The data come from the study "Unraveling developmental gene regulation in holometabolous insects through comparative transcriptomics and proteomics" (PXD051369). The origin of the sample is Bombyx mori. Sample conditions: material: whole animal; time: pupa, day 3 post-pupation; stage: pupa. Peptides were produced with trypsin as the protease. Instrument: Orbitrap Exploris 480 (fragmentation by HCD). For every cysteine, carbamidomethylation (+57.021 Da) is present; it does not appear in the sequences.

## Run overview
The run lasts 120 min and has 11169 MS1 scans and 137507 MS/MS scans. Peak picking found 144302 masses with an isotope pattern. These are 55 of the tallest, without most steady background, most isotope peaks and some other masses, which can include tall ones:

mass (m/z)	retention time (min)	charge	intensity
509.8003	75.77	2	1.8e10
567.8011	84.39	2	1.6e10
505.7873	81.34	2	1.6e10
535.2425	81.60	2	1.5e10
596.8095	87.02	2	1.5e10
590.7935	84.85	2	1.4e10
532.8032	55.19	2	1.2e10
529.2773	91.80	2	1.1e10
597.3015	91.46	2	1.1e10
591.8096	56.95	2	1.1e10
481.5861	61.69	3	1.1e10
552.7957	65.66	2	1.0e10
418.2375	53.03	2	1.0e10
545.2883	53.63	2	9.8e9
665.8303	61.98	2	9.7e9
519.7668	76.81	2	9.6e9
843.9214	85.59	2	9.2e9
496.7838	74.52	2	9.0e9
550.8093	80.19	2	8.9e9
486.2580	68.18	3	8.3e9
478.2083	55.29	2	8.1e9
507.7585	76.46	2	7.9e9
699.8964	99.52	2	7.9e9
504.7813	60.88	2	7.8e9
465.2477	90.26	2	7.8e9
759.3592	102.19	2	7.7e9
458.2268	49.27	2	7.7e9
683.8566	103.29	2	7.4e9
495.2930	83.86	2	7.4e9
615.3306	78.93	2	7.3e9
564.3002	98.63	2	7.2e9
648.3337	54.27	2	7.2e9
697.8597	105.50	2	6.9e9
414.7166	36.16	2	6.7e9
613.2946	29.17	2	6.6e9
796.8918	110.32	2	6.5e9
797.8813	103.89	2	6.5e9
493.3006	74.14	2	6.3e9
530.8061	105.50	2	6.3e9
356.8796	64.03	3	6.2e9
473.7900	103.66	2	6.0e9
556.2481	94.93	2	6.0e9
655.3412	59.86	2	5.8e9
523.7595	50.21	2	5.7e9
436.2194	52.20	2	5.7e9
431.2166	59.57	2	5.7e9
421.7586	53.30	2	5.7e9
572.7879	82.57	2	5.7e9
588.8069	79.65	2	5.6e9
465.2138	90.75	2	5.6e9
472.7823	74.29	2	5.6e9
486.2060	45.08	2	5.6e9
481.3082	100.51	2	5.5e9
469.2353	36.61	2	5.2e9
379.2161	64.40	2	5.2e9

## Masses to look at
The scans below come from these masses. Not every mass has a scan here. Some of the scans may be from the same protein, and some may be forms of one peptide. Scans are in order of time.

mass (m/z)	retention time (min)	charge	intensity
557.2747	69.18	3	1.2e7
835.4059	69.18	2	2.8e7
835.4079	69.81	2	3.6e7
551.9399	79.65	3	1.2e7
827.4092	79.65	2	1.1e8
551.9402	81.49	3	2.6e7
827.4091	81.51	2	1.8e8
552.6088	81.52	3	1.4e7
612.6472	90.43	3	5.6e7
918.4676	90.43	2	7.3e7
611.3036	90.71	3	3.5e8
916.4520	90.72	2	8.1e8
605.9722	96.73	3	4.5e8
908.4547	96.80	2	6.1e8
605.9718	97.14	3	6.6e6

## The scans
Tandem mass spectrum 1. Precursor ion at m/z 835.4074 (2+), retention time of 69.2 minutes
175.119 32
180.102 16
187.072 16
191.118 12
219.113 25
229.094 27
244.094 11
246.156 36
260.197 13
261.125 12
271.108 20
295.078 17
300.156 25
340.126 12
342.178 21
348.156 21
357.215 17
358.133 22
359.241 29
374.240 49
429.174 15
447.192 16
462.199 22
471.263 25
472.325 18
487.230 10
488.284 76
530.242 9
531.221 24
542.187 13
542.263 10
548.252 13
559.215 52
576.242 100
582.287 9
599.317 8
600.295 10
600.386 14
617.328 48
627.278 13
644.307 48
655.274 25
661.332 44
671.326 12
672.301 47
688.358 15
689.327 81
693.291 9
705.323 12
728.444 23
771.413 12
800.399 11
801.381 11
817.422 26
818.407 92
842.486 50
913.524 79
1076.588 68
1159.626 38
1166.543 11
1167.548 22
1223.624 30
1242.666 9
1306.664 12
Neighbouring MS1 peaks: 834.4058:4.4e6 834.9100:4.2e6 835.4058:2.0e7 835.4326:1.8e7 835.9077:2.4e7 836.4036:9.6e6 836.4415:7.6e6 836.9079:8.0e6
ID: GEIM(ox)M(ox)YANQQLLAR
Chance of being right: 0.99
Protein: Sex-specific storage-protein 1 (SP1, P09179)
Fragment matches: 175.119 = y1, 187.072 = b2, 246.156 = y2, 300.156 = b3, 359.241 = y3, 447.192 = b4, 472.325 = y4, 600.386 = y5, 693.291 = b6-64, 728.444 = y6, 842.486 = y7, 913.524 = y8, 1076.588 = y9, 1159.626 = y10-64, 1223.624 = y10, 1306.664 = y11-64

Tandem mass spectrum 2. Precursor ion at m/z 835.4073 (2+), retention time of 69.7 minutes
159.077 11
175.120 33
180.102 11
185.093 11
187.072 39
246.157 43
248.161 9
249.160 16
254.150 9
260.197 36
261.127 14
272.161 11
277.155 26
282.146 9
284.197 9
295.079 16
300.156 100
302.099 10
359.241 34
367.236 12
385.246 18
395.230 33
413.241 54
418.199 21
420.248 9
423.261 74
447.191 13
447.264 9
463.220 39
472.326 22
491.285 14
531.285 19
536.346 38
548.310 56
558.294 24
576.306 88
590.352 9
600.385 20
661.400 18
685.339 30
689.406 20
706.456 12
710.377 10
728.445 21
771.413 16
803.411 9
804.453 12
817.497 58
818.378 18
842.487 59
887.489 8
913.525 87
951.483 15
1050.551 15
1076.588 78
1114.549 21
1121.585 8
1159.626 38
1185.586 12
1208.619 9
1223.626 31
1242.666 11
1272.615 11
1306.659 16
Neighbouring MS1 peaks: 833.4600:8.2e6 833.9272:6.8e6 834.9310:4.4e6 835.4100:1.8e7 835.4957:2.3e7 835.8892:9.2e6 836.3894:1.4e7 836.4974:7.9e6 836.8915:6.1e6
The same precursor as scan 1. The peaks in common include that scan's y3, y4, y5, y6, y7, y8, y9 and y10.
ID: GEIM(ox)M(ox)YANQQLLAR
Chance of being right: 0.99
Protein: Sex-specific storage-protein 1 (SP1, P09179)
Fragment matches: 159.077 = a2, 175.120 = y1, 187.072 = b2, 246.157 = y2, 261.127 = int IM(ox), 272.161 = a3, 282.146 = b3-18, 295.079 = int M(ox)M(ox), 300.156 = b3, 359.241 = y3, 447.191 = b4, 472.326 = y4, 600.385 = y5, 728.445 = y6, 803.411 = p-64(2+), 842.487 = y7, 913.525 = y8, 1076.588 = y9, 1159.626 = y10-64, 1223.626 = y10, 1306.659 = y11-64

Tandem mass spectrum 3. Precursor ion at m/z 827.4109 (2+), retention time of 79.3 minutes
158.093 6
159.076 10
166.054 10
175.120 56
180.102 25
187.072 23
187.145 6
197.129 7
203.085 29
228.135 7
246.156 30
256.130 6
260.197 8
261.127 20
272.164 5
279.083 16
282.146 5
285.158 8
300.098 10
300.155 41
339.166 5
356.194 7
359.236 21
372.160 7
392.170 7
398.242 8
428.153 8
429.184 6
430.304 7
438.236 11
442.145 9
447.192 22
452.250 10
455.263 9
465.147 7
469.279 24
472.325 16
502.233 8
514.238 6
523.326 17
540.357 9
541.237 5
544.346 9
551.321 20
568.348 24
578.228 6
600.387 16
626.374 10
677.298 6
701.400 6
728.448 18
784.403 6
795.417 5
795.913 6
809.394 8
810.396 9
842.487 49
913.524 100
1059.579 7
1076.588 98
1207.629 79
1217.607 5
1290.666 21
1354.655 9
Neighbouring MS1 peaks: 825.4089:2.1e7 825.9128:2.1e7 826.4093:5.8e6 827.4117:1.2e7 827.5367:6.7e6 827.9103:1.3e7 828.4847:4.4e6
Relative to scan 2, this peptide measures about 15.99 Da lighter. The peaks in common include that scan's y1, y2, y4, y5, y6, y7, y8 and y9. Shifted by that mass: that scan's y10 to 1207.629.
ID: GEIM(ox)MYANQQLLAR
Chance of being right: 0.99
Protein: Sex-specific storage-protein 1 (SP1, P09179)
Fragment matches: 158.093 = y1-17, 159.076 = a2, 175.120 = y1, 187.072 = b2, 246.156 = y2, 261.127 = int IM(ox), 272.164 = a3, 279.083 = int M(ox)M, 282.146 = b3-18, 300.155 = b3, 392.170 = int IM(ox)M, 429.184 = b4-18, 442.145 = int M(ox)MY, 447.192 = b4, 472.325 = y4, 514.238 = b5-64, 578.228 = b5, 600.387 = y5, 677.298 = b6-64, 728.448 = y6, 842.487 = y7, 913.524 = y8, 1076.588 = y9, 1207.629 = y10, 1290.666 = y11-64, 1354.655 = y11

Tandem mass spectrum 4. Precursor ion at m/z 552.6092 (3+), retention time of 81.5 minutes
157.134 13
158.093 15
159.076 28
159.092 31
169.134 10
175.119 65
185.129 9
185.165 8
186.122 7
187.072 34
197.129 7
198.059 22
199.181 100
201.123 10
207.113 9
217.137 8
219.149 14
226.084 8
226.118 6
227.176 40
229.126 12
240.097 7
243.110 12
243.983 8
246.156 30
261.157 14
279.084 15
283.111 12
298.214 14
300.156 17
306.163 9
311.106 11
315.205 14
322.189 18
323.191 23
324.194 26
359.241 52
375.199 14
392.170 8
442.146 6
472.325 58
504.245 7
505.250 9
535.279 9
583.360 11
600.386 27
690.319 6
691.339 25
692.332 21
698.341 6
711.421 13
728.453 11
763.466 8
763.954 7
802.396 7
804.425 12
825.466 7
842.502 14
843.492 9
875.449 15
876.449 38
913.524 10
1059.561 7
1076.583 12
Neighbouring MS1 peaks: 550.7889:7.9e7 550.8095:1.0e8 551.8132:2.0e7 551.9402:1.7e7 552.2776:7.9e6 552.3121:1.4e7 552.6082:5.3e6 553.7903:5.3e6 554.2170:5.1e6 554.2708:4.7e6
ID: GEIMM(ox)YANQQLLAR picked at isotope +2
Chance of being right: 0.70
Not ruled out: GEIM(ox)MYANQQLLAR picked at isotope +2, 0.25
The fragments leave the site open.
Protein: Sex-specific storage-protein 1 (SP1, P09179)
Fragment matches, taking the likeliest candidate: 158.093 = y1-17, 159.076 = a2, 175.119 = y1, 187.072 = b2, 246.156 = y2, 298.214 = int LLA, 300.156 = b3, 359.241 = y3, 392.170 = int IMM(ox), 442.146 = int MM(ox)Y, 472.325 = y4, 583.360 = y5-17, 600.386 = y5, 711.421 = y6-17, 825.466 = y7-17, 913.524 = y8, 1059.561 = y9-17, 1076.583 = y9

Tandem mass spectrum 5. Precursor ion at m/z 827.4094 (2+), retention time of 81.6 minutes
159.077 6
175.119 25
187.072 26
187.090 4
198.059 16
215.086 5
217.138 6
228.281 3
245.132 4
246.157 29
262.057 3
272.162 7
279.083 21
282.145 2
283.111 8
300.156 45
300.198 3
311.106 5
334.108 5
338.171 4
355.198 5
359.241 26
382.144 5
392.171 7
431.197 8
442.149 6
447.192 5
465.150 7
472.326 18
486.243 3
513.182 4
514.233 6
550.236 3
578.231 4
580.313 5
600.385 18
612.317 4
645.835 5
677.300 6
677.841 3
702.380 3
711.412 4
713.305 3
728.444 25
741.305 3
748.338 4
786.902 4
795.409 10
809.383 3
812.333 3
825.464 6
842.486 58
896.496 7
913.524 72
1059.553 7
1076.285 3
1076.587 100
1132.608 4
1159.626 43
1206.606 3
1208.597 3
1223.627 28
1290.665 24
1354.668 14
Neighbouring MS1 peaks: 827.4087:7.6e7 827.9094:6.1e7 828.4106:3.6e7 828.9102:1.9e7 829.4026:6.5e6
The same precursor as scan 3, but 2 min later. A modification may sit on another residue here, which would move the fragments between the two sites. The peaks in common include that scan's y2, y4, y5, y6, y7, y8, y9 and y11.
ID: GEIMM(ox)YANQQLLAR
Chance of being right: 0.99
Protein: Sex-specific storage-protein 1 (SP1, P09179)
Fragment matches: 159.077 = a2, 175.119 = y1, 187.072 = b2, 217.138 = int IM-28, 245.132 = int IM, 246.157 = y2, 272.162 = a3, 279.083 = int MM(ox), 282.145 = b3-18, 283.111 = int M(ox)Y-28, 300.156 = b3, 311.106 = int M(ox)Y, 359.241 = y3, 382.144 = int M(ox)YA, 392.171 = int IMM(ox), 431.197 = b4, 442.149 = int MM(ox)Y, 472.326 = y4, 513.182 = int MM(ox)YA, 514.233 = b5-64, 550.236 = a5, 578.231 = b5, 580.313 = y10-64(2+), 600.385 = y5, 612.317 = y10(2+), 645.835 = y11-64(2+), 677.300 = b6-64, 677.841 = y11(2+), 711.412 = y6-17, 728.444 = y6, 748.338 = b7-64, 795.409 = p-64(2+), 812.333 = b7, 825.464 = y7-17, 842.486 = y7, 896.496 = y8-17, 913.524 = y8, 1059.553 = y9-17, 1076.587 = y9, 1159.626 = y10-64, 1206.606 = y10-17, 1223.627 = y10, 1290.665 = y11-64, 1354.668 = y11

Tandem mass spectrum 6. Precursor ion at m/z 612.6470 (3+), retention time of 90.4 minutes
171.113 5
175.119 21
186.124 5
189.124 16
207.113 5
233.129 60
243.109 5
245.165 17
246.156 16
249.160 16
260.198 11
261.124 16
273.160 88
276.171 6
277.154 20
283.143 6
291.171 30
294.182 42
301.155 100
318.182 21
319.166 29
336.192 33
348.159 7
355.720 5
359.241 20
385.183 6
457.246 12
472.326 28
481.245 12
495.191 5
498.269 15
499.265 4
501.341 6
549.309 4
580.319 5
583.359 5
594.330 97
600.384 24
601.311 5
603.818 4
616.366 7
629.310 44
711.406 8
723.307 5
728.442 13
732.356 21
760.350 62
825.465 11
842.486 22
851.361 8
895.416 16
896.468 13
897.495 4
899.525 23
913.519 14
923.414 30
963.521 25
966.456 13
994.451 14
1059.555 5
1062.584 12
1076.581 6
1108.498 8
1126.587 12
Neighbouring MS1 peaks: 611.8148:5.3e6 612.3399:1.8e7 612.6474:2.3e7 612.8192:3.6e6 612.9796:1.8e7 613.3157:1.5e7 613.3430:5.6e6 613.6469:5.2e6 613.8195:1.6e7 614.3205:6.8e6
Compared with scan 1, this peptide measures about 166.12 Da heavier. Shared peaks include that scan's y2, y3, y4, y5, y6, y7, y8 and y9.
ID: (ac)-RGEIMMYANQQLLAR
Chance of being right: 0.85
Not ruled out: something unlisted, 0.15
Protein: Sex-specific storage-protein 1 (SP1, P09179)
Fragment matches: 175.119 = y1, 246.156 = y2, 359.241 = y3, 385.183 = b3, 472.326 = y4, 481.245 = b4-17, 498.269 = b4, 583.359 = y5-17, 600.384 = y5, 601.311 = a5, 629.310 = b5, 728.442 = y6, 732.356 = a6, 760.350 = b6, 825.465 = y7-17, 842.486 = y7, 895.416 = a7, 913.519 = y8, 923.414 = b7, 966.456 = a8, 994.451 = b8, 1059.555 = y9-17, 1076.581 = y9, 1108.498 = b9

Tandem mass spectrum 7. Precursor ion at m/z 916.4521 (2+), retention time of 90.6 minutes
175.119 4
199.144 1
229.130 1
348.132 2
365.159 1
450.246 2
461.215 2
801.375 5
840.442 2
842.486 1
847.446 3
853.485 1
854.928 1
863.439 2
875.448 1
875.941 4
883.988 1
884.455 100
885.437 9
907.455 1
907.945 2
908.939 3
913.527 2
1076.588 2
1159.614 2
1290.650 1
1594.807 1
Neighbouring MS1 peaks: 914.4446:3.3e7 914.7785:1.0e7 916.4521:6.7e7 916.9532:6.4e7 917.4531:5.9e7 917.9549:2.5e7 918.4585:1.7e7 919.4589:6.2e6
ID: RGEIMM(ox)YANQQLLAR plus a sodium ion in place of a proton (+21.982 Da), site not determined
Chance of being right: 0.25
Not ruled out: RGEIM(ox)MYANQQLLAR with a sodium ion in place of a proton (+21.982 Da) (unlocalised), 0.15; something unlisted, 0.60
The fragments leave the site open.
Protein: Sex-specific storage-protein 1 (SP1, P09179), if the peptide is right
Fragment matches, taking the likeliest candidate: 175.119 = y1, 229.130 = y2-17, 348.132 = b3-17, 365.159 = b3, 461.215 = b4-17, 801.375 = y13-17(2+), 842.486 = y7, 884.455 = p-64(2+), 907.455 = p-18(2+), 907.945 = p-17(2+), 913.527 = y8, 1076.588 = y9

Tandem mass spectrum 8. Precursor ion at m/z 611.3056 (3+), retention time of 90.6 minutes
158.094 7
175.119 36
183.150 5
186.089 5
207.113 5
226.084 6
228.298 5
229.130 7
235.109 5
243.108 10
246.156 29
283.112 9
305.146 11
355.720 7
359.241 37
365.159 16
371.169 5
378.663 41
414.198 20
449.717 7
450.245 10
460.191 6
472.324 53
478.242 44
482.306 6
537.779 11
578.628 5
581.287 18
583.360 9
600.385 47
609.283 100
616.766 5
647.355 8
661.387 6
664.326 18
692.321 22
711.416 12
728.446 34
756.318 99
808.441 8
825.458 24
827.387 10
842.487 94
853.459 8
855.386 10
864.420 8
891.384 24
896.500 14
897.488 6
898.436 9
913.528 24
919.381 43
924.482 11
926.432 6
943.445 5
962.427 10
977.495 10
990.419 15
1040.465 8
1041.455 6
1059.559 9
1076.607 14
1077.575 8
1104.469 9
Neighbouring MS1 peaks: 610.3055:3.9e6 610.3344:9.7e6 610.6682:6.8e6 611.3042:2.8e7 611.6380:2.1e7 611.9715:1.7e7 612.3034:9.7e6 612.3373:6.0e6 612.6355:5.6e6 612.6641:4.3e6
Relative to scan 1, the neutral mass is about 162.09 Da heavier. The peaks in common include scan 1's y1, y2, y3, y4, y5, y6, y7 and y8. Moved by the same mass: scan 1's b4 to 609.283 (b5 here).
ID: RGEIMM(ox)YANQQLLAR plus a sodium ion in place of a proton (+21.982 Da), site not determined
Chance of being right: 0.90
Protein: Sex-specific storage-protein 1 (SP1, P09179)
Fragment matches: 158.094 = y1-17, 175.119 = y1, 186.089 = int AN, 207.113 = int YA-28, 229.130 = y2-17, 235.109 = int YA, 243.108 = int NQ, 246.156 = y2, 305.146 = b5(2+), 359.241 = y3, 365.159 = b3, 371.169 = int NQQ, 378.663 = b6(2+), 450.245 = a4, 460.191 = b7(2+), 472.324 = y4, 478.242 = b4, 581.287 = a5, 583.360 = y5-17, 600.385 = y5, 609.283 = b5, 616.766 = b10(2+), 692.321 = b6-64, 711.416 = y6-17, 728.446 = y6, 756.318 = b6, 825.458 = y7-17, 842.487 = y7, 855.386 = b7-64, 891.384 = a7, 896.500 = y8-17, 913.528 = y8, 919.381 = b7, 962.427 = a8, 990.419 = b8, 1040.465 = b9-64, 1059.559 = y9-17, 1104.469 = b9

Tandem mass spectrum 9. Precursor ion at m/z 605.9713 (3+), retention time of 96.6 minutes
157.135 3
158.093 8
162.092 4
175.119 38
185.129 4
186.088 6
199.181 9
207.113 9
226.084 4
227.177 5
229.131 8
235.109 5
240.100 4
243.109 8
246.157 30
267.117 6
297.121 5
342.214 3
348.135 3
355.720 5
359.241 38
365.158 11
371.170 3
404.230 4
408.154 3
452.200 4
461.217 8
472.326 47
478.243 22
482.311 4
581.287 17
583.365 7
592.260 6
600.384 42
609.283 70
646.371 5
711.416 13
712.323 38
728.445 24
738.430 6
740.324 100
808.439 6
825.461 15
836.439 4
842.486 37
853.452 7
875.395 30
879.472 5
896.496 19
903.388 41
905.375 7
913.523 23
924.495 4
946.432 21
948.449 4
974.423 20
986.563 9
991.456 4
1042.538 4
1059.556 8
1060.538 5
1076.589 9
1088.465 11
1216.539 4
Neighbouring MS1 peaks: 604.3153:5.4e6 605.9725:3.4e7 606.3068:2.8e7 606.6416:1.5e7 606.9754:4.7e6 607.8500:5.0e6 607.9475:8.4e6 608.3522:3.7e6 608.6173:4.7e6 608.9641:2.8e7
Against scan 8, the neutral mass is about 16.00 Da lighter. Recurring here: that scan's y1, y2, y3, y4, y5, y6, y7 and y8. Moved by the same mass, divided by the ion's charge: scan 8's b6 to 740.324, b7 to 903.388, b7(2+) to 452.200, b8 to 974.423, b9 to 1088.465.
ID: RGEIMMYANQQLLAR with a sodium ion in place of a proton (+21.982 Da) (unlocalised)
Chance of being right: 0.90
Protein: Sex-specific storage-protein 1 (SP1, P09179)
Fragment matches: 157.135 = int LA-28, 158.093 = y1-17, 175.119 = y1, 185.129 = int LA, 186.088 = int AN, 199.181 = int LL-28, 207.113 = int YA-28, 227.177 = int LL, 229.131 = y2-17, 235.109 = int YA, 243.109 = int NQ, 246.157 = y2, 342.214 = y3-17, 359.241 = y3, 365.158 = b3, 371.170 = int NQQ, 452.200 = b7(2+), 461.217 = b4-17, 472.326 = y4, 478.243 = b4, 581.287 = a5, 583.365 = y5-17, 592.260 = b5-17, 600.384 = y5, 609.283 = b5, 711.416 = y6-17, 712.323 = a6, 728.445 = y6, 740.324 = b6, 825.461 = y7-17, 842.486 = y7, 875.395 = a7, 896.496 = y8-17, 903.388 = b7, 913.523 = y8, 946.432 = a8, 974.423 = b8, 1059.556 = y9-17, 1076.589 = y9, 1088.465 = b9, 1216.539 = b10

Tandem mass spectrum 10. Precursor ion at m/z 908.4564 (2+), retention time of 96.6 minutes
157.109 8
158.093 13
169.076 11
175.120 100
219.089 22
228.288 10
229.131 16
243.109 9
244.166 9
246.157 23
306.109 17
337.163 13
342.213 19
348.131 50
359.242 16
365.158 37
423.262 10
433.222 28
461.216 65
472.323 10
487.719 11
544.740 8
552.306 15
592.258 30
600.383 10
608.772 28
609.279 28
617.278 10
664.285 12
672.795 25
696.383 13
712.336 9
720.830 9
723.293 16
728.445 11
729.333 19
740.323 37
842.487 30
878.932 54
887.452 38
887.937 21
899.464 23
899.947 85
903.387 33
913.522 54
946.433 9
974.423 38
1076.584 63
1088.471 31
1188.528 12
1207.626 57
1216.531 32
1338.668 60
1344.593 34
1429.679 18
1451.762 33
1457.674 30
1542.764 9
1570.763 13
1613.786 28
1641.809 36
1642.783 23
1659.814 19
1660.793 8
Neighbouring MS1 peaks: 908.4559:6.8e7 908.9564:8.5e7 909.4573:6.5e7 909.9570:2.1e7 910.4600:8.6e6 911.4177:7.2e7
Same neutral mass as scan 9, in a different charge state and at about the same time. The peaks in common include that scan's y2, y3, y4, y5, y6, y7, y8 and y9.
ID: RGEIMMYANQQLLAR plus a sodium ion in place of a proton (+21.982 Da), site not determined
Chance of being right: 0.90
Protein: Sex-specific storage-protein 1 (SP1, P09179)
Fragment matches: 157.109 = y1-18, 158.093 = y1-17, 175.120 = y1, 229.131 = y2-17, 243.109 = int NQ, 246.157 = y2, 337.163 = a3, 342.213 = y3-17, 348.131 = b3-17, 359.242 = y3, 365.158 = b3, 461.216 = b4-17, 472.323 = y4, 487.719 = b8(2+), 544.740 = b9(2+), 592.258 = b5-17, 600.383 = y5, 608.772 = b10(2+), 609.279 = b5, 664.285 = b11-17(2+), 672.795 = b11(2+), 720.830 = b12-17(2+), 723.293 = b6-17, 728.445 = y6, 729.333 = b12(2+), 740.323 = b6, 842.487 = y7, 899.464 = p-18(2+), 899.947 = p-17(2+), 903.387 = b7, 913.522 = y8, 946.433 = a8, 974.423 = b8, 1076.584 = y9, 1088.471 = b9, 1188.528 = a10, 1207.626 = y10, 1216.531 = b10, 1338.668 = y11, 1344.593 = b11, 1429.679 = a12, 1451.762 = y12, 1457.674 = b12, 1542.764 = a13, 1570.763 = b13, 1641.809 = b14, 1642.783 = y14-17, 1659.814 = y14

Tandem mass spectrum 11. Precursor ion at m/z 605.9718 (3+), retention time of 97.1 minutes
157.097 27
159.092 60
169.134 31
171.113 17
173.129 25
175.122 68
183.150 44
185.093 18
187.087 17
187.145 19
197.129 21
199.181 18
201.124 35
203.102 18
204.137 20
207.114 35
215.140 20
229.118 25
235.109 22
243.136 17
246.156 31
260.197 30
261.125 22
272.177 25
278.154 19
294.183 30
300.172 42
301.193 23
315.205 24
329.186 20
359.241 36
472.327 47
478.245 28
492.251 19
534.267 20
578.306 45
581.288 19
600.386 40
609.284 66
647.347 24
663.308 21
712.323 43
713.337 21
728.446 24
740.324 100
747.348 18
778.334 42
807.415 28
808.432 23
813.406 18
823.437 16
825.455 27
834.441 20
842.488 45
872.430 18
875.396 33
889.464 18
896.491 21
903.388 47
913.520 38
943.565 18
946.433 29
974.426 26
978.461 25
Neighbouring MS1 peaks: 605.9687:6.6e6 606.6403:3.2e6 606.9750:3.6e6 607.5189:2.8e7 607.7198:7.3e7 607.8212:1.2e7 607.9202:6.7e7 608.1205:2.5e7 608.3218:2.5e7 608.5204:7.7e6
Same precursor as scan 9. Recurring here: scan 9's y1, y2, y3, y4, y5, y6, y7 and y8.
ID: RGEIMMYANQQLLAR with a sodium ion in place of a proton (+21.982 Da) (unlocalised)
Chance of being right: 0.90
Protein: Sex-specific storage-protein 1 (SP1, P09179)
Fragment matches: 175.122 = y1, 246.156 = y2, 359.241 = y3, 472.327 = y4, 478.245 = b4, 581.288 = a5, 600.386 = y5, 609.284 = b5, 728.446 = y6, 740.324 = b6, 825.455 = y7-17, 842.488 = y7, 875.396 = a7, 903.388 = b7, 913.520 = y8, 946.433 = a8, 974.426 = b8

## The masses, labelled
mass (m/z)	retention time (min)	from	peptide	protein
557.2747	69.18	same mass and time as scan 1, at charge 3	GEIM(ox)M(ox)YANQQLLAR	SP1
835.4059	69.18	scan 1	GEIM(ox)M(ox)YANQQLLAR	SP1
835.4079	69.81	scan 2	GEIM(ox)M(ox)YANQQLLAR	SP1
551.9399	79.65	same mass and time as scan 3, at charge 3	GEIM(ox)MYANQQLLAR	SP1
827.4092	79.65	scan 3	GEIM(ox)MYANQQLLAR	SP1
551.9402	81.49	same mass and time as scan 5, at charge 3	GEIMM(ox)YANQQLLAR	SP1
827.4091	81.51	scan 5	GEIMM(ox)YANQQLLAR	SP1
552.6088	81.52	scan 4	GEIMM(ox)YANQQLLAR picked at isotope +2 (site uncertain)	SP1
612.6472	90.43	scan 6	(ac)-RGEIMMYANQQLLAR	SP1
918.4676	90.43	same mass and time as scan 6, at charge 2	(ac)-RGEIMMYANQQLLAR	SP1
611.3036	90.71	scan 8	RGEIMM(ox)YANQQLLAR and a sodium ion in place of a proton (+21.982 Da), position not fixed by the fragments	SP1
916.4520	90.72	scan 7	RGEIMM(ox)YANQQLLAR + a sodium ion in place of a proton (+21.982 Da) (site open) (only a guess)	SP1, if the peptide is right
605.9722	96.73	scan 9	RGEIMMYANQQLLAR and a sodium ion in place of a proton (+21.982 Da), position not fixed by the fragments	SP1
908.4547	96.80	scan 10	RGEIMMYANQQLLAR with a sodium ion in place of a proton (+21.982 Da) (unlocalised)	SP1
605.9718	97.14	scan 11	RGEIMMYANQQLLAR and a sodium ion in place of a proton (+21.982 Da), position not fixed by the fragments	SP1

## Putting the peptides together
- Scans 1, 2, 3, 4, 5, 6, 8, 9, 10 and 11: 2 peptides of Sex-specific storage-protein 1 (SP1, P09179). These scans cover residues 264-278 of its 747 residues. Scan 7 may belong here too.